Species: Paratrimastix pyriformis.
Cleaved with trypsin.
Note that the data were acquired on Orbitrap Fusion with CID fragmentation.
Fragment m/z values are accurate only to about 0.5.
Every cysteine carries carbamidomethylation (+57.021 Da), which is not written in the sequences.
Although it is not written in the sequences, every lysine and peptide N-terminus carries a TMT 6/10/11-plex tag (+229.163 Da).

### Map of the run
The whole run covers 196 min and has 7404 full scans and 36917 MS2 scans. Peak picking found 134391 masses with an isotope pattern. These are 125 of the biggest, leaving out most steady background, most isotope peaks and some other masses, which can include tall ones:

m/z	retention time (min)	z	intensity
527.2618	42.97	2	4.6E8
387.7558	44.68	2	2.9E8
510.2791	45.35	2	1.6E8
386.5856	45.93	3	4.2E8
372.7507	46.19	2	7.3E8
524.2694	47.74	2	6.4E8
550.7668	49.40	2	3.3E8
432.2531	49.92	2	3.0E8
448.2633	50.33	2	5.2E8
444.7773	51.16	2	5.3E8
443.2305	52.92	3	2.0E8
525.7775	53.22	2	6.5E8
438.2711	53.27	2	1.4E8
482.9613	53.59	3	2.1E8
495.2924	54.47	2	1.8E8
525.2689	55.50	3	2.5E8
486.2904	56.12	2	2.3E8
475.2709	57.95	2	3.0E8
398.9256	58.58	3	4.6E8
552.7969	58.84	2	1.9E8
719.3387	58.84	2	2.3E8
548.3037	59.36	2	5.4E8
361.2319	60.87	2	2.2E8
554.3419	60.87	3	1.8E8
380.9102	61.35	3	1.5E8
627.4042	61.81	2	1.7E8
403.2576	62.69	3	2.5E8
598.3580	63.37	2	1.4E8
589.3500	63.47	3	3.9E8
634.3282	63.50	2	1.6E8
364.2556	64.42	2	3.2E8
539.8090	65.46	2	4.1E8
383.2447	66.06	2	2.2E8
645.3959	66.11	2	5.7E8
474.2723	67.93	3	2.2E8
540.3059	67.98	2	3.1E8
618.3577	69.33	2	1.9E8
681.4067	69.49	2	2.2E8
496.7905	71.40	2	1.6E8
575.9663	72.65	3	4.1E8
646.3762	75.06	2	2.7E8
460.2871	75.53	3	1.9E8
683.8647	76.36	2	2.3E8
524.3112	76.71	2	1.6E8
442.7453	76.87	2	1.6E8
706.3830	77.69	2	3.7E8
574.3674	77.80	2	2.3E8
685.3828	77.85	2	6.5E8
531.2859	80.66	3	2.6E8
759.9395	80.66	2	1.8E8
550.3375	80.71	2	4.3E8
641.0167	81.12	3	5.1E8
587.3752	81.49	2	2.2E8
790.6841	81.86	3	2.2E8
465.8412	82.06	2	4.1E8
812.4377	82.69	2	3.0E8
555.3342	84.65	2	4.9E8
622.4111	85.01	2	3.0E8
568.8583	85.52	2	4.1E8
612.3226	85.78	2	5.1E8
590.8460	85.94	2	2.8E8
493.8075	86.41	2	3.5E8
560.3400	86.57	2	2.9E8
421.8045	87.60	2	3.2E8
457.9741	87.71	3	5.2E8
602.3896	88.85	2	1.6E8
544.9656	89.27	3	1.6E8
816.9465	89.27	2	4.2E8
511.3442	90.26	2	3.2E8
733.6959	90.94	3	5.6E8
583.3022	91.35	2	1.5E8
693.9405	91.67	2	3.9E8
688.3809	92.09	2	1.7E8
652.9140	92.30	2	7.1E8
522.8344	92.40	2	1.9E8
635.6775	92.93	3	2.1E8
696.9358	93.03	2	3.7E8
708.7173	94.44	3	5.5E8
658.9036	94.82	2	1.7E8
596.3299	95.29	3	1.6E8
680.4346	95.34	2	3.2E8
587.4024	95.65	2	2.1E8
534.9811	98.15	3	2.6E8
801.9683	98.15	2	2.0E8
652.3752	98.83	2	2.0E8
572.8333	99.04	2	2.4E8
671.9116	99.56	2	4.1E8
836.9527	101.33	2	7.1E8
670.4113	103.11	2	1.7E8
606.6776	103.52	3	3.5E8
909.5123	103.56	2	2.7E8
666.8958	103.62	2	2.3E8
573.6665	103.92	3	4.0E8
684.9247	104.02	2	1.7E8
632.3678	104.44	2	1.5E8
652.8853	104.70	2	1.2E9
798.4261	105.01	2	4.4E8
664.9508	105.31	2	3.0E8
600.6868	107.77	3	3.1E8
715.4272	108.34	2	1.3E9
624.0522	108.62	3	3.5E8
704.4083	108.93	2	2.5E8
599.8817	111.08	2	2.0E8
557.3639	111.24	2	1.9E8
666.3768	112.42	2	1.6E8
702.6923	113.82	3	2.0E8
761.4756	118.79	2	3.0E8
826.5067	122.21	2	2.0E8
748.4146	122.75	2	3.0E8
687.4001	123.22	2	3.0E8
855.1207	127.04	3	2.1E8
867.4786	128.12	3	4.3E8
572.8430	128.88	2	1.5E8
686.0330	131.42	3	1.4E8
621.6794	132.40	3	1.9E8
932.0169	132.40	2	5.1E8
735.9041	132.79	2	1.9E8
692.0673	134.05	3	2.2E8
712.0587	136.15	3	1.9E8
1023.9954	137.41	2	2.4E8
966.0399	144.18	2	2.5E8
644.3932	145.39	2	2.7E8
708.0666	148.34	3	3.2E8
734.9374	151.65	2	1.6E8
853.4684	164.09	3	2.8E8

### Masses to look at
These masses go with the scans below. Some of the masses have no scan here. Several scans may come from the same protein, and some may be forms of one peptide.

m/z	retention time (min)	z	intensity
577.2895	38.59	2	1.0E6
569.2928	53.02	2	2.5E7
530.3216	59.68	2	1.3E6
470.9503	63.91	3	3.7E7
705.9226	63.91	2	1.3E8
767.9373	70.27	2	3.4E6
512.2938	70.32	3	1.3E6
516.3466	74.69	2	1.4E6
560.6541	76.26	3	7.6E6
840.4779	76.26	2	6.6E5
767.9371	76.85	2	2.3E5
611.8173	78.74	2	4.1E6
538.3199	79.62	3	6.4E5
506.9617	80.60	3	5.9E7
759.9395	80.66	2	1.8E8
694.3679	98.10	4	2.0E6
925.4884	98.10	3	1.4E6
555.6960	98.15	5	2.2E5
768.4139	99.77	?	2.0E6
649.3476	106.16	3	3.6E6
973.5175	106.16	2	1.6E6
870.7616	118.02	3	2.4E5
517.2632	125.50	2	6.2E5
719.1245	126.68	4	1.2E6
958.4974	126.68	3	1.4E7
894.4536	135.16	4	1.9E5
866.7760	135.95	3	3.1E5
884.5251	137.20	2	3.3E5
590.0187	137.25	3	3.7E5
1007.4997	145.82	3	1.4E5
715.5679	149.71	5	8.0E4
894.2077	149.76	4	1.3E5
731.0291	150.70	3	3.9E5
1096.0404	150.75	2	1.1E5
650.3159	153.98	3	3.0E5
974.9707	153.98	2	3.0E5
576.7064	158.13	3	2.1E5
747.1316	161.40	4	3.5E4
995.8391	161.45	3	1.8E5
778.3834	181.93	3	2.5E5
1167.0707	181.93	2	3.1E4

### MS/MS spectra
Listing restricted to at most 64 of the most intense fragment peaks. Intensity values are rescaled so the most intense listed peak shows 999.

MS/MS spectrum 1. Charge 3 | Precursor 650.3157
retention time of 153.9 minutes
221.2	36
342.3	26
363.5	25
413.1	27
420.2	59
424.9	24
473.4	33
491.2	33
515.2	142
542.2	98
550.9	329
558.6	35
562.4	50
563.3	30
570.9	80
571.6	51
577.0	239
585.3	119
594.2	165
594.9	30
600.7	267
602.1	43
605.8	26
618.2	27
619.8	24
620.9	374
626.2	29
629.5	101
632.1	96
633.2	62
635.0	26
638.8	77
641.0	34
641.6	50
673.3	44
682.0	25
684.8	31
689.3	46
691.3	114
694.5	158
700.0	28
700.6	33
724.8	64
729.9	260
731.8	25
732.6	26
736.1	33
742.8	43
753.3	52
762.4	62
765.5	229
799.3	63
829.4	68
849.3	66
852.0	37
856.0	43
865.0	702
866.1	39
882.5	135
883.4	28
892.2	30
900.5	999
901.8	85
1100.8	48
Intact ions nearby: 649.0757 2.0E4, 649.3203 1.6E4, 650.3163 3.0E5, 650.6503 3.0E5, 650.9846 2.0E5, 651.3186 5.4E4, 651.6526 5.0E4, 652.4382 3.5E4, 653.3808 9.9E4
Assignments:
ion	m/z
b16^2	900.5
b15^2	865.0
b10-H2O^2	620.9
b8^2	550.9
b12^2	729.9
b13^2	765.5
b9^2	594.2
b11^2	694.5
b7^2	515.2
b6	882.5
b9-H2O^2	585.3
y7	691.3
b8-H2O^2 or b8-NH3^2	542.2
b14^2	829.4
y9	849.3
y8	762.4
y4	420.2
b5	753.3
y6	562.4
y7-H2O	673.3
y2	221.2
b6 iso1	883.4
Leading candidate: GFGYVEFASAEAAQAAM
Conf.: 90%

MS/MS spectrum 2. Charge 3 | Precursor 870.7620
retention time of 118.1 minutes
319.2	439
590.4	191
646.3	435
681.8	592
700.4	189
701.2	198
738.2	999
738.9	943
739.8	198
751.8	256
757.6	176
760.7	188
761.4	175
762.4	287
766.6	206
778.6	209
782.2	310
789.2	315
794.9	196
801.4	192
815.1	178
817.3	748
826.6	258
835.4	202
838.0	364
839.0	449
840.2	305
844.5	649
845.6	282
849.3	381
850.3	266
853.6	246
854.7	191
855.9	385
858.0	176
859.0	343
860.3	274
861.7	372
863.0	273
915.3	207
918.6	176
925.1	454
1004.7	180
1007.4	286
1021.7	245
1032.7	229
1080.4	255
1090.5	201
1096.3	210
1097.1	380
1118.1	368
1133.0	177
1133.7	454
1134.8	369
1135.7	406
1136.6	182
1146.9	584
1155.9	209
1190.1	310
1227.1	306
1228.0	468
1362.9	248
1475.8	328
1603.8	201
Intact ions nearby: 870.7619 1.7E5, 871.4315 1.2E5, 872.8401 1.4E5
Assignments:
ion	m/z
b11^2	681.8
b20^2	1146.9
y3	319.2
y11	1135.7
b14^2	838.0
b12	1475.8
y8	789.2
b21^2	1190.1
y10	1007.4
b11	1362.9
b7	1021.7
b18^2	1032.7
b13	1603.8
y11 iso1	1136.6
y9-H2O	918.6
Leading candidate: EFATVEDAQAALQAM[Oxidation]NGADISGR
Conf.: 90%

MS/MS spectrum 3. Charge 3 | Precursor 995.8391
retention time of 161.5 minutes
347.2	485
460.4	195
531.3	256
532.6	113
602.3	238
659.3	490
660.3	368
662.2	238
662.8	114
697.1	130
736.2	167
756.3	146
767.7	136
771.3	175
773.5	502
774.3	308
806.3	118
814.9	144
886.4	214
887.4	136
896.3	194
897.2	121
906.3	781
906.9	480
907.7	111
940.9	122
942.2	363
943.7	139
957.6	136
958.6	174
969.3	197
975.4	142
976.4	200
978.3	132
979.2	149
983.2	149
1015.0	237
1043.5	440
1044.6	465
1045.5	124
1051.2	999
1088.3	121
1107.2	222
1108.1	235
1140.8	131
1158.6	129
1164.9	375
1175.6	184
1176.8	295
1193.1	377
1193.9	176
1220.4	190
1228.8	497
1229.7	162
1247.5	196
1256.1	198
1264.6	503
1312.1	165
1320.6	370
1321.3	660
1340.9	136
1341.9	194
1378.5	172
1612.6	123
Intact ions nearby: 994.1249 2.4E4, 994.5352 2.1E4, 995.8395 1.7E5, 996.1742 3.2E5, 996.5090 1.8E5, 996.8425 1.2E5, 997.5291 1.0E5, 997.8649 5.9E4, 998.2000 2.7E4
Assignments:
ion	m/z
b15^2	906.3
y8	773.5
y7	659.3
y3	347.2
b7	1043.5
b24^2	1320.6
y8 iso1	774.3
y5	531.3
y6	602.3
b17^2	1015.0
b19^2	1107.2
y9	886.4
y4	460.4
b6	896.3
y12	1175.6
y10	957.6
y9 iso1	887.4
b6 iso1	897.2
b13^2	806.3
Leading candidate: GFGYIEFPTVEAAQAAM[Oxidation]ALNGAAIDGR
Conf.: 99%

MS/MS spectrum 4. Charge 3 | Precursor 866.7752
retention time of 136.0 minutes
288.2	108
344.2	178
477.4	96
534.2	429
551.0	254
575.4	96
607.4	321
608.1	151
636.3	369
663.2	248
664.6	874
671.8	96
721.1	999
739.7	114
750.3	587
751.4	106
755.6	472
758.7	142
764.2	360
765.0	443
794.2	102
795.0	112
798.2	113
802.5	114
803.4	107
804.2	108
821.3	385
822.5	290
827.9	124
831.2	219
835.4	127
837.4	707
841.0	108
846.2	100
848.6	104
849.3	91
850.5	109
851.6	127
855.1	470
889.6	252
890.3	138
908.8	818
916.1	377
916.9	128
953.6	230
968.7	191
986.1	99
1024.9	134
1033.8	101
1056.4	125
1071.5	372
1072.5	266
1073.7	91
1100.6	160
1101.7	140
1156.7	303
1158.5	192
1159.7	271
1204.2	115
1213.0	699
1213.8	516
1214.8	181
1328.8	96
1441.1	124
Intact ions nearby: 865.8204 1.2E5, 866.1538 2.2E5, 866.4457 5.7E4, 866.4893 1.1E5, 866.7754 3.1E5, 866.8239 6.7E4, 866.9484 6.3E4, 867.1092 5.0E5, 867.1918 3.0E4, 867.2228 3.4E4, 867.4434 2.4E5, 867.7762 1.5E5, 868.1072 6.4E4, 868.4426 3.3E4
Assignments:
ion	m/z
b12^2	721.1
b11^2	664.6
b21^2	1213.0
y6	750.3
b13-H2O^2	755.6
y4	534.2
y7	821.3
b16-H2O^2	916.1
y9	1071.5
y11^2	636.3
b13^2	764.2
b4-H2O or b9^2	607.4
y9 iso1	1072.5
b15^2	889.6
y5	663.2
b7	953.6
y10	1158.5
b17^2	968.7
b1	344.2
b8	1100.6
b8 iso1	1101.7
y2	288.2
y6 iso1	751.4
b14^2	846.2
Leading candidate: NPPSNTLFIGGLSYSASEDMIR
Conf.: 99%

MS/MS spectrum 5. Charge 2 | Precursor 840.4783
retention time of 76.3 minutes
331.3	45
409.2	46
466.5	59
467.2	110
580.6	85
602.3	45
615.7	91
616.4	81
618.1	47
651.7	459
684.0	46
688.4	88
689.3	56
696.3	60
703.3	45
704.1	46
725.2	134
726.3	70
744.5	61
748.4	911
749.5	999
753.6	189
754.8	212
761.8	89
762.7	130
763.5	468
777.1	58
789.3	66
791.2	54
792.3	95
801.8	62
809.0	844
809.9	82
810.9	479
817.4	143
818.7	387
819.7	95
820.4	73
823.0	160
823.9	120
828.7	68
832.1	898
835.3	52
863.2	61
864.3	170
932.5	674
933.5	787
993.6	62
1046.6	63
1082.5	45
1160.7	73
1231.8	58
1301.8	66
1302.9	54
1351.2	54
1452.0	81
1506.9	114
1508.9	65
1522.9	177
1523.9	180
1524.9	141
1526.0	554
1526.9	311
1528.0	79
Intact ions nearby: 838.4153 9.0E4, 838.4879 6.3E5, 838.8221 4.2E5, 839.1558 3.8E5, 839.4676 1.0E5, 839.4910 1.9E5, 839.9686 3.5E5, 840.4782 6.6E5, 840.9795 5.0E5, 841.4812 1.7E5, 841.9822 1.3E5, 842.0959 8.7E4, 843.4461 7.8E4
Assignments:
ion	m/z
y7	748.4
b4	932.5
b8^2	651.7
b10^2	753.6
b3	817.4
b7^2	615.7
b2	688.4
b6^2	580.6
b8	1301.8
y8	863.2
b8 iso1	1302.9
y6-NH3	618.1
b1	331.3
Leading candidate: TKEDLNAAFGR
Conf.: 99%

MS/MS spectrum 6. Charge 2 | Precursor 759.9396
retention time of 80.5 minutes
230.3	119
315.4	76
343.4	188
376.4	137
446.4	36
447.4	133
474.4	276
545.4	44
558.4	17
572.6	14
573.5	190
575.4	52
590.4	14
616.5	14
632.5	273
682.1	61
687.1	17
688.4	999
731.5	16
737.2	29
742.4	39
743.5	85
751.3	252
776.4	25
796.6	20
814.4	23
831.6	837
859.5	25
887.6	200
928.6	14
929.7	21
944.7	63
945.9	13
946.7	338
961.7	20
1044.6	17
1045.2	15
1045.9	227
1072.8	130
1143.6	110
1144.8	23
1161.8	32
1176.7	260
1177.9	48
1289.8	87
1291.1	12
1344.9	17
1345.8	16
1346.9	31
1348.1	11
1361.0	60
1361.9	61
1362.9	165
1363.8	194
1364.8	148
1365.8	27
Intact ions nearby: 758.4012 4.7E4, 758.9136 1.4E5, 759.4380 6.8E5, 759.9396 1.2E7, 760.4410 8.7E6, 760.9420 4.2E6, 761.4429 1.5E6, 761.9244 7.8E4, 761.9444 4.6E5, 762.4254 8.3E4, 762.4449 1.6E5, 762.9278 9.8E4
Assignments:
ion	m/z
b4	688.4
y6	831.6
y7	946.7
b2	474.4
y4	632.5
y9	1176.7
p-H2O^2	751.3
y8	1045.9
b6	887.6
b3	573.5
b1	343.4
y1	376.4
y2	447.4
b8	1072.8
b9	1143.6
y5-NH3	743.5
a1	315.4
b7	944.7
y3	575.4
a3	545.4
a2	446.4
a6	859.5
b9 iso1	1144.8
y7-NH3	929.7
y7-H2O	928.6
Leading candidate: LMVDAQGQAK
Conf.: 99%

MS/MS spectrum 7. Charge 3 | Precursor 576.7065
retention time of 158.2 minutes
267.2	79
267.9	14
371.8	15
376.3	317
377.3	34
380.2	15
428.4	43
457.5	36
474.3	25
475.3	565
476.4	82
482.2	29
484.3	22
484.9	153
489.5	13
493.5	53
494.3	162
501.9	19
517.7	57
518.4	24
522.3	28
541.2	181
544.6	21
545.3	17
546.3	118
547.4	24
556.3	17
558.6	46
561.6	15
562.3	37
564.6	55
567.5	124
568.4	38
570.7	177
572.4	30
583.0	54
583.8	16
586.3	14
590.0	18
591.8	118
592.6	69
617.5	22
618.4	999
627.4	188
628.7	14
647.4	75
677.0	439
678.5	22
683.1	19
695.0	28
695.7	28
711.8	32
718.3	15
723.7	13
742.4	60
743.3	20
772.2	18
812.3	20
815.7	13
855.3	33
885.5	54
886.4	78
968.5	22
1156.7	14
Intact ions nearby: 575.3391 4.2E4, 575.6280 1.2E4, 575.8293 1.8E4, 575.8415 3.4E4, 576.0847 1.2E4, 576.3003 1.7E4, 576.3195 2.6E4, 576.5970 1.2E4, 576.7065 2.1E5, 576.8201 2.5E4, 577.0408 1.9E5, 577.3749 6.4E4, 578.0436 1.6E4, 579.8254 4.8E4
Assignments:
ion	m/z
b10-H2O^2	618.4
y2	475.3
b11^2	677.0
y1	376.3
b10^2	627.4
b3-NH3 or b8^2	541.2
p-H2O^3	570.7
y7^2	494.3
b7^2 or y7-H2O^2	484.9
y3	546.3
b9^2	591.8
y2 iso1	476.4
y4	647.4
b5	742.4
b9-H2O^2	583.0
y1 iso1	377.3
y3 iso1	547.4
b7	968.5
b5 iso1	743.3
Leading candidate: NVDLALLLTAVK
Conf.: 99%

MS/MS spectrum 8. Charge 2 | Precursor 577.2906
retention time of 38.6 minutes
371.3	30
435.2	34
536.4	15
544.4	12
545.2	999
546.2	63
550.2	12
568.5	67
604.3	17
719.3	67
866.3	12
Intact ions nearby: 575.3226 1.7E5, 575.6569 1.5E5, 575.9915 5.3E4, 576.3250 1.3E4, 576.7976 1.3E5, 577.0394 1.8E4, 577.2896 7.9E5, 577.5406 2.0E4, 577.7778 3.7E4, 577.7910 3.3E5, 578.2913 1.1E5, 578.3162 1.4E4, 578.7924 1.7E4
Assignments:
ion	m/z
p-H2O^2	568.5
b5	719.3
y3	435.2
b4	604.3
b6	866.3
Leading candidate: SASEDM[Oxidation]IR
Conf.: 85%
Other candidates: another sequence or form, 15%

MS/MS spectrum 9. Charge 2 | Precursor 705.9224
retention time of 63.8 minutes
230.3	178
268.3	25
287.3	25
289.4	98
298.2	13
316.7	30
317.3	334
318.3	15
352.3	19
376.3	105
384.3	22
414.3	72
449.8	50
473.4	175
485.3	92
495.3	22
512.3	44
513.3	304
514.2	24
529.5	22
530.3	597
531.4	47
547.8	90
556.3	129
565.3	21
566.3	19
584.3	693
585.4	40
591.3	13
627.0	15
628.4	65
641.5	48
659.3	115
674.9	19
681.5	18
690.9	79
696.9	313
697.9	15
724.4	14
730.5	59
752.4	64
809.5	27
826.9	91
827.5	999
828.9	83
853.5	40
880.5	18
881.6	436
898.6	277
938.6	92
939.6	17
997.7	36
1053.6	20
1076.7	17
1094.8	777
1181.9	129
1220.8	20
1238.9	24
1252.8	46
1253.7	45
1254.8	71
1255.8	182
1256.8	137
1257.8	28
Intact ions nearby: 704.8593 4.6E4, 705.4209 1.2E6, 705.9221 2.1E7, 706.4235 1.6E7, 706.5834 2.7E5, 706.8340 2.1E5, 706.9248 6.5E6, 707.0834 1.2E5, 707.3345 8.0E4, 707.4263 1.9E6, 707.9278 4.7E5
Assignments:
ion	m/z
y6	827.5
y9	1094.8
b4	584.3
y3	530.3
b7	881.6
b1	317.3
p-H2O^2	696.9
b3	513.3
y7	898.6
y2	473.4
a4	556.3
y4	659.3
y1	376.3
a1	289.4
b8	938.6
a3	485.3
y9^2	547.8
b2	414.3
b6	752.4
y5	730.5
y7^2	449.8
y4-H2O	641.5
y3 iso1	531.4
y3-H2O	512.3
b4 iso1	585.4
a7	853.5
y8	997.7
y6-H2O	809.5
b3 iso1	514.2
b3-H2O	495.3
b5	681.5
b8 iso1	939.6
y9-H2O	1076.7
Leading candidate: SPVAPAEGPK
Conf.: 99%

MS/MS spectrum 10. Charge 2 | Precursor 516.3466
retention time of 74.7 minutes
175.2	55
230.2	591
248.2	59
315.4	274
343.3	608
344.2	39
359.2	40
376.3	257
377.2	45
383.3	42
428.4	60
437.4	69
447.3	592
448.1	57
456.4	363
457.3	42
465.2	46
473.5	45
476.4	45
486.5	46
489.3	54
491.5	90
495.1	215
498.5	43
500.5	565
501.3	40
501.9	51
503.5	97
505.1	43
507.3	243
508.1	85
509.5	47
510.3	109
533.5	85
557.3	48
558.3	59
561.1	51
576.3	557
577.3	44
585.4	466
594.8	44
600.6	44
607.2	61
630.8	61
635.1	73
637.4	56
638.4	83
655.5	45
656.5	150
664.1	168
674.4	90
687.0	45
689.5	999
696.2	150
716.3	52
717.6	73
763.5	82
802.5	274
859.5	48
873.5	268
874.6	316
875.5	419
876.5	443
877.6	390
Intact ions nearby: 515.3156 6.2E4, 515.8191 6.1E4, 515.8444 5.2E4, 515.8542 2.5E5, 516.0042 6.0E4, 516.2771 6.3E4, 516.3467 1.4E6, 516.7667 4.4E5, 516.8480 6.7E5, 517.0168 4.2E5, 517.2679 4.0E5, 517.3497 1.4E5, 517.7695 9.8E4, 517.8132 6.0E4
Assignments: no assignments
Leading candidate: none found

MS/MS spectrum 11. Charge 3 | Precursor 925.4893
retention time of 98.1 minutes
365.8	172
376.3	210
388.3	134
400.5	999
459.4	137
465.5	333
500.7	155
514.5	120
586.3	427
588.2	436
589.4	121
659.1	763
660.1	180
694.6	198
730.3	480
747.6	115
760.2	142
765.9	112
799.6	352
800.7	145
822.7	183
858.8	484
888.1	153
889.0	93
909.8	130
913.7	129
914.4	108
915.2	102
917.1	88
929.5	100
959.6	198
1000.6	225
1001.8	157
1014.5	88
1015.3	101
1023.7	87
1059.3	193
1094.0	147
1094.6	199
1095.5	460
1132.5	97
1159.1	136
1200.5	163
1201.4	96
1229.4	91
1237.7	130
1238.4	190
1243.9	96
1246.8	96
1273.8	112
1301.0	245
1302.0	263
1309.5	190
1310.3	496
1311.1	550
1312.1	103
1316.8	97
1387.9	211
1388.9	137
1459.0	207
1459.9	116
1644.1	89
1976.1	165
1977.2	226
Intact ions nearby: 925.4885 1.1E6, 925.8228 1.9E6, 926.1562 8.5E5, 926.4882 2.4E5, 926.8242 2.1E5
Assignments:
ion	m/z
y5^2	400.5
b12^2	659.1
y12^2 or b6	730.3
b21^2	1095.5
b4	588.2
y3	586.3
y5	799.6
b8^2	465.5
y10	1301.0
b19 iso1	1977.2
b9	1000.6
y11 or b13	1387.9
y1	376.3
y12	1459.0
b13^2 or y11^2	694.6
y14^2	822.7
b19	1976.1
b23^2	1200.5
y15^2	888.1
y20^2	1094.0
y5 iso1	800.7
b3	459.4
b2	388.3
y23^2	1237.7
b4 iso1	589.4
y7^2	514.5
y12 iso1	1459.9
y13^2	765.9
y6 or y16-H2O^2	914.4
b8	929.5
b12	1316.8
y9	1243.9
y14	1644.1
Leading candidate: ASAEAAQAAMNAASGSEIDGRPIK
Conf.: 99%

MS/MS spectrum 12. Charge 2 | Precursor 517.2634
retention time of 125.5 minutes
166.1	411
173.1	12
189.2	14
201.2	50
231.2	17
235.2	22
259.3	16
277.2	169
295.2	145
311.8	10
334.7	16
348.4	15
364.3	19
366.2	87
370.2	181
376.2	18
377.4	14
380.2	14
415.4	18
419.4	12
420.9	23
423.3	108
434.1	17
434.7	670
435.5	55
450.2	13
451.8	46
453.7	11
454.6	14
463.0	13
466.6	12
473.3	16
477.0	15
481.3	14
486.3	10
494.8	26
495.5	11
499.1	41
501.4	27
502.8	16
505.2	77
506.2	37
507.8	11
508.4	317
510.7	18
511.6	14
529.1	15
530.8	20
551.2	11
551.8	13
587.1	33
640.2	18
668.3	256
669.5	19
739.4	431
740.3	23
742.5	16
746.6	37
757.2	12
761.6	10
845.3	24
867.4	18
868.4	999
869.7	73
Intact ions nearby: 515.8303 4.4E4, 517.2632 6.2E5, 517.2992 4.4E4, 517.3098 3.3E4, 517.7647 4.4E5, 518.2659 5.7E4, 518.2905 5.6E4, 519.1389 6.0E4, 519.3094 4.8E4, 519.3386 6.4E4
Assignments:
ion	m/z
b6	868.4
b5	739.4
y1	166.1
p-H2O^2	508.4
b4	668.3
y2-H2O	277.2
y2	295.2
y3	366.2
b3	505.2
b5 iso1	740.3
b4 iso1	669.5
Leading candidate: GFAYAEF
Conf.: 98%

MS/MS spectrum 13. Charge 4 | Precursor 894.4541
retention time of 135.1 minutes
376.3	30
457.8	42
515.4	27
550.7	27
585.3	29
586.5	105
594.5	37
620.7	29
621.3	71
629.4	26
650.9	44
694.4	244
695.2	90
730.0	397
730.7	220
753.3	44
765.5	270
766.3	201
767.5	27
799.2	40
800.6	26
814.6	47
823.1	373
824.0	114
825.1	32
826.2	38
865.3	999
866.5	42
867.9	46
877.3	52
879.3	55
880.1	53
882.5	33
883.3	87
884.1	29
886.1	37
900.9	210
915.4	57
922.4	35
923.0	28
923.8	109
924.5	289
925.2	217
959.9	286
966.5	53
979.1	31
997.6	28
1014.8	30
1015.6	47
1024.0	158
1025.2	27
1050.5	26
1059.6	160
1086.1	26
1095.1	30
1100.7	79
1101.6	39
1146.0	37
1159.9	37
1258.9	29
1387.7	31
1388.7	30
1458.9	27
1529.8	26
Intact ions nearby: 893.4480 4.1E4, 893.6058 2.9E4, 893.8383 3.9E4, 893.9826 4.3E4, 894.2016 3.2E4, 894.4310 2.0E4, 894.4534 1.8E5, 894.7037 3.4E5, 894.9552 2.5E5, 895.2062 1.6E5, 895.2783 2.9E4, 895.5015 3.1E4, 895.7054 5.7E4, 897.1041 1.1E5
Assignments:
ion	m/z
b15^2	865.3
y13^2 or b13^2	765.5
y11^2 or b11^2	694.4
b16^2	900.9
y16^2	923.8
y3	586.5
b8	1100.7
b17^2	966.5
b5	753.3
y10^2	650.9
y6^2	457.8
b8 iso1	1101.6
b6	882.5
y1	376.3
Leading candidate: GFGYVEFASAEAAQ[Deamidated]AAMNAASGSEIDGRPIK
Conf.: 40%
Other candidates: GFGYVEFASAEAAQAAMN[Deamidated]AASGSEIDGRPIK, 25%; another sequence or form, 35%

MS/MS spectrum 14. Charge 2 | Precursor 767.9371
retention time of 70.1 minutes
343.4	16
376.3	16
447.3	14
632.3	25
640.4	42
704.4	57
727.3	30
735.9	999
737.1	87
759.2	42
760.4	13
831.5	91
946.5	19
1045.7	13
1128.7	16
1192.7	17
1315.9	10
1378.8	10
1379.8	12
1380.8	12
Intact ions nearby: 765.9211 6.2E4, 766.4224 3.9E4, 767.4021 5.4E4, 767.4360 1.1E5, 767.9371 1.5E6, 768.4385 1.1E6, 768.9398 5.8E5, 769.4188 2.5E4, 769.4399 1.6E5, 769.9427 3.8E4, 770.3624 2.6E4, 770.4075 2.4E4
Relative to scan 6, this peptide measures about 15.99 Da heavier. Recurring here: scan 6's y1, y2, y4 and y6. Shifted by that mass: scan 6's b4 to 704.4.
Assignments:
ion	m/z
y6	831.5
b4	704.4
p-H2O^2	759.2
y4	632.3
y1	376.3
y2	447.3
Leading candidate: LM[Oxidation]VDAQGQAK
Conf.: 99%

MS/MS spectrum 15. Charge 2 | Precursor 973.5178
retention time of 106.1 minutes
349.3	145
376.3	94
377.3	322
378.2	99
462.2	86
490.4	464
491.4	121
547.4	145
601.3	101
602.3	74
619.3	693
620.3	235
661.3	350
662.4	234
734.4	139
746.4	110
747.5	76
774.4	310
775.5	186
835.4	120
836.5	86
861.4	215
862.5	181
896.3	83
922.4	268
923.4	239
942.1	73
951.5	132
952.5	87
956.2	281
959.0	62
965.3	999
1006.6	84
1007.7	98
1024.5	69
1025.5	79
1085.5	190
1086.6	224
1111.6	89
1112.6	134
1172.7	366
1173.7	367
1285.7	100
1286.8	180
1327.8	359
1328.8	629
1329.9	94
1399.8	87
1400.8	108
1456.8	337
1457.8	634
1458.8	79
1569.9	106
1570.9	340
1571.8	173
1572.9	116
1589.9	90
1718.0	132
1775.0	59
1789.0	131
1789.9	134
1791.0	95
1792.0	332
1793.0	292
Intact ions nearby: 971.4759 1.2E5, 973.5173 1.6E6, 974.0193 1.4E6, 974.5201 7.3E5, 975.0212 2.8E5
Assignments:
ion	m/z
y3	619.3
y2 or b2	490.4
y8	1172.7
b10	1327.8
b4	661.3
b12	1570.9
y11	1456.8
b1	377.3
b5	774.4
y6	922.4
y3 iso1	620.3
b6	861.4
y7	1085.5
b5 iso1	775.5
b12 iso1	1571.8
b3	547.4
a1	349.3
y4	734.4
y5	835.4
a5	746.4
y12	1569.9
y9	1285.7
b1 iso1	378.2
b7-NH3	1007.7
y1	376.3
b8	1111.6
y10	1399.8
b7-H2O	1006.6
b7	1024.5
Leading candidate: FIGNLSYSTDENK
Conf.: 99%

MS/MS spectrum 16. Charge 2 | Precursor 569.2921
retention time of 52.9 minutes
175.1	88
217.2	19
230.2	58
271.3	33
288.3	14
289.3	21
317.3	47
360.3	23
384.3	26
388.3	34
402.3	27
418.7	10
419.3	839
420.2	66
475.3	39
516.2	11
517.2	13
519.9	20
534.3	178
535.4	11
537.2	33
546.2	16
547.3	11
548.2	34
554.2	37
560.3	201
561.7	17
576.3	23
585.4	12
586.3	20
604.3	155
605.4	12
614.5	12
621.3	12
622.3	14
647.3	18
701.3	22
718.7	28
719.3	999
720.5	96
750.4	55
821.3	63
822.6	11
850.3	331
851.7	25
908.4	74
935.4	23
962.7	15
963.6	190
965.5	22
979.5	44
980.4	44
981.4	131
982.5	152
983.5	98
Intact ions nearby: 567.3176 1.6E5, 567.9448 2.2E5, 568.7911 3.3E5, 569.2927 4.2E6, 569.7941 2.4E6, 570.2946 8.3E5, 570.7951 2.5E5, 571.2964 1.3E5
Against scan 8, the neutral mass is about 16.00 Da lighter. Recurring here: scan 8's b4 and b5. Shifted by that mass: scan 8's b6 to 850.3, y3 to 419.3.
Assignments:
ion	m/z
b5	719.3
y3	419.3
b6	850.3
p-H2O^2	560.3
b7	963.6
y4	534.3
b4	604.3
b5 iso1	720.5
y1	175.1
y3 iso1	420.2
y7	821.3
y6	750.4
b1	317.3
b3	475.3
b2	388.3
a2	360.3
a4	576.3
b5-H2O	701.3
a1	289.3
b4-H2O	586.3
y2	288.3
b4 iso1	605.4
y4 iso1	535.4
Leading candidate: SASEDMIR
Conf.: 99%

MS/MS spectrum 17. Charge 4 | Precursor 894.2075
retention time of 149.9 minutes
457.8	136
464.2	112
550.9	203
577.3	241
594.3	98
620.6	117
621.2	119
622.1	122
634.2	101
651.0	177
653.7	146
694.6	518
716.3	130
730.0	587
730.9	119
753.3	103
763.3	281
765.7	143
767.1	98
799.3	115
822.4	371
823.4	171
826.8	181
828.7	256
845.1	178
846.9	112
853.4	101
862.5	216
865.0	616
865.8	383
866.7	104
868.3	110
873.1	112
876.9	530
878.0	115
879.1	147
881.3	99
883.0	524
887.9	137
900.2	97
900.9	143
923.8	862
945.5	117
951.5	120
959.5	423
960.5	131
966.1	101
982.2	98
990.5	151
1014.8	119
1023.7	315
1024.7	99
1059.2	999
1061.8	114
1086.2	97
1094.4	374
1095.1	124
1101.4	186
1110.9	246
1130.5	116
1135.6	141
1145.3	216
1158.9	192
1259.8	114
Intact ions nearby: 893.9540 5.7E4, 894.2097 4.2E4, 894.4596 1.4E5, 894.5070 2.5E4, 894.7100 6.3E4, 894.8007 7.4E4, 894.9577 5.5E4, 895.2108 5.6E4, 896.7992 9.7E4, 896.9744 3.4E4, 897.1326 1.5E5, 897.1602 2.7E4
Against scan 11, the neutral mass is about 799.35 Da heavier. Shared peaks include scan 11's y14^2 and y15^2. Moved by the same mass, divided by the ion's charge: that scan's b8^2 to 865.0 (b15^2 here).
Assignments:
ion	m/z
y16^2	923.8
b15^2	865.0
y11^2 or b11^2	694.6
y20^2 or b20^2	1094.4
y14^2	822.4
y21^2	1158.9
y10^2	651.0
y15^2	887.9
b5	753.3
b17^2	966.1
Leading candidate: GFGYVEFASAEAAQAAMNAASGSEIDGRPIK
Conf.: 90%

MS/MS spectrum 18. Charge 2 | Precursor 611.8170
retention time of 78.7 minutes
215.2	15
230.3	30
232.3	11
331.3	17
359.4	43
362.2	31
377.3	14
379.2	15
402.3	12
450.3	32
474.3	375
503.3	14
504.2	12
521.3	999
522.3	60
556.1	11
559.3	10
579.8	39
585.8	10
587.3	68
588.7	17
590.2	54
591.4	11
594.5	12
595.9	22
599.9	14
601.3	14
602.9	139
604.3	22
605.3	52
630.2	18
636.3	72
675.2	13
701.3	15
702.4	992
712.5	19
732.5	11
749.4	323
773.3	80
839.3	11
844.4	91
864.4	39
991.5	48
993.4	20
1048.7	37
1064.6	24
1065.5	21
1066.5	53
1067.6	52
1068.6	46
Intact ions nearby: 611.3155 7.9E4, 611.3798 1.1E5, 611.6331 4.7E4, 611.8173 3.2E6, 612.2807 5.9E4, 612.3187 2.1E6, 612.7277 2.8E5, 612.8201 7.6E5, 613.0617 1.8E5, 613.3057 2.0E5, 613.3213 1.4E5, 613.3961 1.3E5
Assignments:
ion	m/z
y5	521.3
b4	702.4
b2	474.3
y7	749.4
p-H2O^2	602.9
b6	844.4
b5	773.3
y6	636.3
b3	587.3
y5 iso1	522.3
b7	991.5
b1	359.4
y8	864.4
b8	1048.7
y4	450.3
y3-NH3	362.2
y3	379.2
Leading candidate: EDLN[Deamidated]AAFGR
Conf.: 99%

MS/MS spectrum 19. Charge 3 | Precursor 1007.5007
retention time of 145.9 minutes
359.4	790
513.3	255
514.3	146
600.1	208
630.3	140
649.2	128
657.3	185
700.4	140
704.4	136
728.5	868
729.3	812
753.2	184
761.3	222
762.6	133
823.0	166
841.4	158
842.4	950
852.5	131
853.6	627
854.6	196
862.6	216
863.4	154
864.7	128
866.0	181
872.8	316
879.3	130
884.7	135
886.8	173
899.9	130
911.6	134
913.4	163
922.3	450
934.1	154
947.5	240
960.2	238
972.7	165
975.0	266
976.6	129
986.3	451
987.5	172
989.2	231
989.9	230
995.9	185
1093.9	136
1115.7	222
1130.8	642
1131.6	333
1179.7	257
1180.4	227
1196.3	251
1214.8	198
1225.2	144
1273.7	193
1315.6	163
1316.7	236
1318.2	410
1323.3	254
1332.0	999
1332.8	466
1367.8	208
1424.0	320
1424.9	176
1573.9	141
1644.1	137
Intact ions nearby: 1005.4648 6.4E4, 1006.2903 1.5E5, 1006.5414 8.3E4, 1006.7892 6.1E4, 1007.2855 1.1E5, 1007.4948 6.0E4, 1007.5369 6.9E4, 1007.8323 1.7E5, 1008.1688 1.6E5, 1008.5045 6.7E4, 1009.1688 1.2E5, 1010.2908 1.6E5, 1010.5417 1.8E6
Assignments:
ion	m/z
b23^2	1332.0
y3	359.4
b19^2	1130.8
y16^2	853.6
b15^2	922.3
b25^2	1424.0
b20^2	1196.3
y7	761.3
b8	1115.7
y25^2	1367.8
b14^2	886.8
b10	1315.6
y6	630.3
Leading candidate: GFGYVSFQTVEQAQAAM[Oxidation]QAMN[Deamidated]GVAIR
Conf.: 70%
Other candidates: another sequence or form, 30%

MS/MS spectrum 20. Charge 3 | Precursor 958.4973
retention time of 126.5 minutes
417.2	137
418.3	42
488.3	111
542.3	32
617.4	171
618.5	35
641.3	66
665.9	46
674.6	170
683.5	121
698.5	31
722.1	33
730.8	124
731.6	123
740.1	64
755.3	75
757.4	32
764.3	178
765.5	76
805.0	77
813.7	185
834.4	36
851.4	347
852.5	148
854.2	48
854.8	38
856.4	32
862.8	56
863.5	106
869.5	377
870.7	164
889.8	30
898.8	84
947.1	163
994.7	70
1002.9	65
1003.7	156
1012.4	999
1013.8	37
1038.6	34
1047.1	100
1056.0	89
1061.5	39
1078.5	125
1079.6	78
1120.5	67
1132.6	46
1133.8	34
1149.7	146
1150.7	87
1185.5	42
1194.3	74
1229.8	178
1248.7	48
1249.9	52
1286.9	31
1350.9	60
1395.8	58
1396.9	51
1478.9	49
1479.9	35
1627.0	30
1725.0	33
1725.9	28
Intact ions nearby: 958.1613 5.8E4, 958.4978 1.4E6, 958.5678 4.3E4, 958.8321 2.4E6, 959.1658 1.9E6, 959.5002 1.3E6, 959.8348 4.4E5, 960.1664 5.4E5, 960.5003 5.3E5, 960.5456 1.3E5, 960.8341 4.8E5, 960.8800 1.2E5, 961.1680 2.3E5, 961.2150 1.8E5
Assignments:
ion	m/z
b17^2	1012.4
b6	869.5
y7	851.4
b13^2	813.7
y6	764.3
y5	617.4
y10	1149.7
y3	417.2
y9	1078.5
b12-H2O^2	730.8
b11^2	683.5
y4	488.3
b18^2	1056.0
b15^2	898.8
y9 iso1	1079.6
y6 iso1	765.5
b4	641.3
b12^2	740.1
y12	1395.8
y12 iso1	1396.9
b12	1478.9
y11	1248.7
y3 iso1	418.3
y9-NH3	1061.5
y7-NH3	834.4
b12 iso1	1479.9
y5 iso1	618.5
b14	1725.0
b3	542.3
y12^2	698.5
b14 iso1	1725.9
Leading candidate: SPQVNNPPSNTLFVANLSFEANQR
Conf.: 99%

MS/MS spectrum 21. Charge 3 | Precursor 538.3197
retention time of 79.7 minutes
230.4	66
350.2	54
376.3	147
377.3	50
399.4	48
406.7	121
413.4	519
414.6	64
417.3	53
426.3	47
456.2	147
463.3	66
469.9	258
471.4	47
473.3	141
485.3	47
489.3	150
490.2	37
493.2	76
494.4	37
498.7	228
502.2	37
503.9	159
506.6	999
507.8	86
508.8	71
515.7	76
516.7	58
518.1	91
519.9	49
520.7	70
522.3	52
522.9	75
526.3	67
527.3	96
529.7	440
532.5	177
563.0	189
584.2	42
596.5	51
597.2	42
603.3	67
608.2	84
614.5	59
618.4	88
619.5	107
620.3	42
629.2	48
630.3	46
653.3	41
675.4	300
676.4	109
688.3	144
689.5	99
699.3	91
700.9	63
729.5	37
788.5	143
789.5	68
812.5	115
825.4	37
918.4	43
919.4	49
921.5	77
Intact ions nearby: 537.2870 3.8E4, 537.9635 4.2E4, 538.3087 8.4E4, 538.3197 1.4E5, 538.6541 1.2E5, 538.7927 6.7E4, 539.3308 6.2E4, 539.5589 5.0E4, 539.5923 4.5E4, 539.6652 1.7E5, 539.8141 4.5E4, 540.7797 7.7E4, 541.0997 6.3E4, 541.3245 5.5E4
Assignments:
ion	m/z
b5^2	413.4
y4	675.4
b6^2	469.9
b7^2	498.7
b8^2	563.0
p-H2O^3	532.5
y2	489.3
y1	376.3
b4	688.3
y5	788.5
y4 iso1	676.4
b9^2	619.5
y3	618.4
y5 iso1	789.5
y6^2	463.3
y1 iso1	377.3
y2-H2O	471.4
y2 iso1	490.2
b5	825.4
Leading candidate: TPPYHLGEIK
Conf.: 80%
Other candidates: another sequence or form, 20%

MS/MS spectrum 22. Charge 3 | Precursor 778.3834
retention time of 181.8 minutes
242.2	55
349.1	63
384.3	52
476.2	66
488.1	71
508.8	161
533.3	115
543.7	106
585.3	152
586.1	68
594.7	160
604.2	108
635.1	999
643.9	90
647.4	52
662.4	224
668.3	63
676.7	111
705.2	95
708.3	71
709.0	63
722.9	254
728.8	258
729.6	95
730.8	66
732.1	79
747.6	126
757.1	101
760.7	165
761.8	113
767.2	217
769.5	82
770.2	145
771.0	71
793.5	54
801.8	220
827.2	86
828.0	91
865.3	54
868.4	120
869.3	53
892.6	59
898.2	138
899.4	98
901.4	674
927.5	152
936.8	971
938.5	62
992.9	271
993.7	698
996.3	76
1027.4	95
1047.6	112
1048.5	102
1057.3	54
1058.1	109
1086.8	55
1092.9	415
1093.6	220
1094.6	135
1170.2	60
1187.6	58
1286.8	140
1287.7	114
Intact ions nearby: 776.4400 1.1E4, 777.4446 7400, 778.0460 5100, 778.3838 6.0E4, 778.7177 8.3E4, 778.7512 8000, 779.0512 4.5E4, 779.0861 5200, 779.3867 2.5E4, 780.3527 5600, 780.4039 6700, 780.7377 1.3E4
Assignments:
ion	m/z
b10-H2O^2	635.1
b16^2	936.8
b15^2	901.4
b19^2	1092.9
b17^2	992.9
b13^2	801.8
b16-H2O^2	927.5
b10	1286.8
b6	868.4
y5	533.3
b10 iso1	1287.7
y10	1047.6
y6	604.2
b12-H2O^2	757.1
b10^2	643.9
b11^2	708.3
y3	349.1
b4	668.3
b9	1187.6
b18^2	1057.3
b14^2	865.3
b6 iso1	869.3
Leading candidate: GFAYAEFATVEDAQAALQAM
Conf.: 90%

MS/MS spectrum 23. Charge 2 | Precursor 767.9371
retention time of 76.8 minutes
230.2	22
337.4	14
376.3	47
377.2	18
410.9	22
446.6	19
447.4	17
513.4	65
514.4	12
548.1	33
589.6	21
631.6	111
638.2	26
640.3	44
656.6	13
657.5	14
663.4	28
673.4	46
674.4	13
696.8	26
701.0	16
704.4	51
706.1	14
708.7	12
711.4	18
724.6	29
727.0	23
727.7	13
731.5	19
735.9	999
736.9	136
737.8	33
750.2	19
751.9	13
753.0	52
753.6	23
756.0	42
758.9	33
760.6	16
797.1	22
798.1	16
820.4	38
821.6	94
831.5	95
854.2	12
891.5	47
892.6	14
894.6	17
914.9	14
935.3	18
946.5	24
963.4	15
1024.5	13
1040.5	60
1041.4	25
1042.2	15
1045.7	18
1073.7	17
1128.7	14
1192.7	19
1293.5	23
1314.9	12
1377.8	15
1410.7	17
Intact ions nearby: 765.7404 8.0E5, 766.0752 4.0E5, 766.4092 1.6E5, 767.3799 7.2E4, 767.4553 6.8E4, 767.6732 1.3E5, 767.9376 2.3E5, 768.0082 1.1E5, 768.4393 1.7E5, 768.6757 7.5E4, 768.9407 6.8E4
The same precursor as scan 14, but 7 min later. Recurring here: scan 14's b4, y1 and y6.
Assignments:
ion	m/z
y6	831.5
b4	704.4
y1	376.3
p-H2O^2	758.9
y7	946.5
b3	589.6
Leading candidate: LM[Oxidation]VDAQGQAK
Conf.: 90%

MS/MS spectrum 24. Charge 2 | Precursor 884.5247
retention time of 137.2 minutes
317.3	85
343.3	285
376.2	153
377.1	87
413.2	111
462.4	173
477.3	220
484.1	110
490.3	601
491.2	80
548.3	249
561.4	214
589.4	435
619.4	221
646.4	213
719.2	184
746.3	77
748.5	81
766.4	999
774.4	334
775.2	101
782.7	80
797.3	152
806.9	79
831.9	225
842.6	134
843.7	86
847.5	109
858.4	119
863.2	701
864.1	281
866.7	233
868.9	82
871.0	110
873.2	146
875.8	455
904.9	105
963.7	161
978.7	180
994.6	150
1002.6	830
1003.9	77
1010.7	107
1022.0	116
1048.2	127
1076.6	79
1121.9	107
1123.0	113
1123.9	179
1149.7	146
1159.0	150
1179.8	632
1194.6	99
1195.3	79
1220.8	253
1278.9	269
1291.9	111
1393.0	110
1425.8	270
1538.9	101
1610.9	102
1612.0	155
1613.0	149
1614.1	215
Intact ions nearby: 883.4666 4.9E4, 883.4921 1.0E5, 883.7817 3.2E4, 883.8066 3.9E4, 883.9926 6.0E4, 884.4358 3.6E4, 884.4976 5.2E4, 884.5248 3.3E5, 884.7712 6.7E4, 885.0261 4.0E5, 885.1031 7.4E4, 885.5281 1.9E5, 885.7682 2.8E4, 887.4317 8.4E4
Assignments:
ion	m/z
y5	766.4
b7	1002.6
y9	1179.8
b2	490.3
p-H2O^2	875.8
b3	589.4
b5	774.4
b1	343.3
y11	1425.8
y3	548.3
y4	619.4
y2	477.3
a3	561.4
b4	646.4
a2	462.4
y1	376.2
y7	994.6
b8	1149.7
b5 iso1	775.2
y5-H2O	748.5
b2 iso1	491.2
a5	746.3
Leading candidate: LFVGQLDFAATK
Conf.: 99%

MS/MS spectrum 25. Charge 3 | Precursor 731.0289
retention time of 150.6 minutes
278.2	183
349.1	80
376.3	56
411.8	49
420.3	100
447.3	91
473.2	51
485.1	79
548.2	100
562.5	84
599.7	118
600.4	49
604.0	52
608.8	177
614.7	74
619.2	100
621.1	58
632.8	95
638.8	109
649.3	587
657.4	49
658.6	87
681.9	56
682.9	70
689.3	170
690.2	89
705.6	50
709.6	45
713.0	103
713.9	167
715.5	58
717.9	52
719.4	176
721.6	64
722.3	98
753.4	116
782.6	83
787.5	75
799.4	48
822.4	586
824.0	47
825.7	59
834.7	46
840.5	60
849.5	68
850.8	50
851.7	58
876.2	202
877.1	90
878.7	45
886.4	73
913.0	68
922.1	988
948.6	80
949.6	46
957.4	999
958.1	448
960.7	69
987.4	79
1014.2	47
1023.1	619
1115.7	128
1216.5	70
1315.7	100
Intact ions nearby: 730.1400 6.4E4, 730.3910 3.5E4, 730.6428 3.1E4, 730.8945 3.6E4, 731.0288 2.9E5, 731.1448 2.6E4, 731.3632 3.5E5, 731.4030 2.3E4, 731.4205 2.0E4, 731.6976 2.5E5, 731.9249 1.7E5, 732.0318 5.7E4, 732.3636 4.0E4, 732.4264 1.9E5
Assignments:
ion	m/z
b16^2	957.4
b15^2	922.1
b17^2	1023.1
b10-H2O^2	649.3
b13^2	822.4
y8	876.2
y2	278.2
b9^2	608.8
b11-H2O^2	713.9
b8	1115.7
b5	753.4
y5	548.2
b10	1315.7
y4	420.3
y6	619.2
y8 iso1	877.1
b10^2	658.6
b16-H2O^2	948.6
y3	349.1
b7	987.4
b9	1216.5
b15-H2O^2	913.0
b6	840.5
b3-H2O	473.2
Leading candidate: GFGYVSFQTVEQAQAAMQ
Conf.: 99%

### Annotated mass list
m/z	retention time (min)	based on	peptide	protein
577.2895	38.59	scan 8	SASEDM[Oxidation]IR	Nucleolin S homeolog (A0ABQ8UBH7)
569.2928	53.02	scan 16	SASEDMIR	Nucleolin S homeolog (A0ABQ8UBH7)
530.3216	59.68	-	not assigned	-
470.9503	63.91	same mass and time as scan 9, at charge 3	SPVAPAEGPK	Nucleolin S homeolog (A0ABQ8UBH7)
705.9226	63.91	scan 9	SPVAPAEGPK	Nucleolin S homeolog (A0ABQ8UBH7)
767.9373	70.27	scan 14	LM[Oxidation]VDAQGQAK	Nucleolin S homeolog (A0ABQ8UBH7)
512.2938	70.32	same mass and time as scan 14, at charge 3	LM[Oxidation]VDAQGQAK	Nucleolin S homeolog (A0ABQ8UBH7)
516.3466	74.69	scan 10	not assigned	-
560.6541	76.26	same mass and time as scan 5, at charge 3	TKEDLNAAFGR	Nucleolin S homeolog (A0ABQ8UBH7)
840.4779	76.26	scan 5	TKEDLNAAFGR	Nucleolin S homeolog (A0ABQ8UBH7)
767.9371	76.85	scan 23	LM[Oxidation]VDAQGQAK	Nucleolin S homeolog (A0ABQ8UBH7)
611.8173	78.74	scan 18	EDLN[Deamidated]AAFGR	Nucleolin S homeolog (A0ABQ8UBH7)
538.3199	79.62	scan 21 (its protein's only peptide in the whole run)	TPPYHLGEIK (uncertain)	Tyrosyl-tRNA synthetase (A0ABQ8UPR6), if the peptide is right (rests on one peptide)
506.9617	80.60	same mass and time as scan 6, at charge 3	LMVDAQGQAK	Nucleolin S homeolog (A0ABQ8UBH7)
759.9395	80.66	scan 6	LMVDAQGQAK	Nucleolin S homeolog (A0ABQ8UBH7)
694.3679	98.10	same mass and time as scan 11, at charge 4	ASAEAAQAAMNAASGSEIDGRPIK	Nucleolin S homeolog (A0ABQ8UBH7)
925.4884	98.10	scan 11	ASAEAAQAAMNAASGSEIDGRPIK	Nucleolin S homeolog (A0ABQ8UBH7)
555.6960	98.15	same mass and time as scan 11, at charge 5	ASAEAAQAAMNAASGSEIDGRPIK	Nucleolin S homeolog (A0ABQ8UBH7)
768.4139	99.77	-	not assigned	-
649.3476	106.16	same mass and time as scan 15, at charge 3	FIGNLSYSTDENK	Nucleolin S homeolog (A0ABQ8UBH7)
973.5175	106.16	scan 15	FIGNLSYSTDENK	Nucleolin S homeolog (A0ABQ8UBH7)
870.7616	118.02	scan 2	EFATVEDAQAALQAM[Oxidation]NGADISGR	Nucleolin S homeolog (A0ABQ8UBH7)
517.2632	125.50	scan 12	GFAYAEF	Nucleolin S homeolog (A0ABQ8UBH7)
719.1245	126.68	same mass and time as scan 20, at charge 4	SPQVNNPPSNTLFVANLSFEANQR	Nucleolin S homeolog (A0ABQ8UBH7)
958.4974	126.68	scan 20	SPQVNNPPSNTLFVANLSFEANQR	Nucleolin S homeolog (A0ABQ8UBH7)
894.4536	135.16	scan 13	GFGYVEFASAEAAQ[Deamidated]AAMNAASGSEIDGRPIK (only a guess)	Nucleolin S homeolog (A0ABQ8UBH7), if the peptide is right
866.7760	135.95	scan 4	NPPSNTLFIGGLSYSASEDMIR	Nucleolin S homeolog (A0ABQ8UBH7)
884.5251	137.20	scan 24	LFVGQLDFAATK	Nucleolin S homeolog (A0ABQ8UBH7)
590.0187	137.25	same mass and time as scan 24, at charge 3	LFVGQLDFAATK	Nucleolin S homeolog (A0ABQ8UBH7)
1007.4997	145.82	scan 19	GFGYVSFQTVEQAQAAM[Oxidation]QAMN[Deamidated]GVAIR (uncertain)	Nucleolin S homeolog (A0ABQ8UBH7), if the peptide is right
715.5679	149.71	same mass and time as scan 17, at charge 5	GFGYVEFASAEAAQAAMNAASGSEIDGRPIK	Nucleolin S homeolog (A0ABQ8UBH7)
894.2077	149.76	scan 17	GFGYVEFASAEAAQAAMNAASGSEIDGRPIK	Nucleolin S homeolog (A0ABQ8UBH7)
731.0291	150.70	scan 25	GFGYVSFQTVEQAQAAMQ	Nucleolin S homeolog (A0ABQ8UBH7)
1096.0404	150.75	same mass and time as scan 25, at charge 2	GFGYVSFQTVEQAQAAMQ	Nucleolin S homeolog (A0ABQ8UBH7)
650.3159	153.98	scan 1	GFGYVEFASAEAAQAAM	Nucleolin S homeolog (A0ABQ8UBH7)
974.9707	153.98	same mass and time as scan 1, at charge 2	GFGYVEFASAEAAQAAM	Nucleolin S homeolog (A0ABQ8UBH7)
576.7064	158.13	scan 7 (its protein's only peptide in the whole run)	NVDLALLLTAVK	UDP-glucose 4-epimerase (A0ABQ8UY48) (rests on one peptide)
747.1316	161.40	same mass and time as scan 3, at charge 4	GFGYIEFPTVEAAQAAM[Oxidation]ALNGAAIDGR	Nucleolin S homeolog (A0ABQ8UBH7)
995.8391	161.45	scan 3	GFGYIEFPTVEAAQAAM[Oxidation]ALNGAAIDGR	Nucleolin S homeolog (A0ABQ8UBH7)
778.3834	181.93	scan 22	GFAYAEFATVEDAQAALQAM	Nucleolin S homeolog (A0ABQ8UBH7)
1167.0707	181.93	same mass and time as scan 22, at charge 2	GFAYAEFATVEDAQAALQAM	Nucleolin S homeolog (A0ABQ8UBH7)

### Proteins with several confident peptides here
- Scans 1, 2, 3, 4, 5, 6, 8, 9, 11, 12, 14, 15, 16, 17, 18, 20, 22, 23, 24 and 25: 17 peptides of Nucleolin S homeolog (PAPYR_8034, A0ABQ8UBH7). These scans cover residues 175-187, 209-239, 253-276, 303-330, 354-375, 389-425, 442-451, 458-478 and 498-515 of its 562 residues. Scans 13 and 19 may belong here too.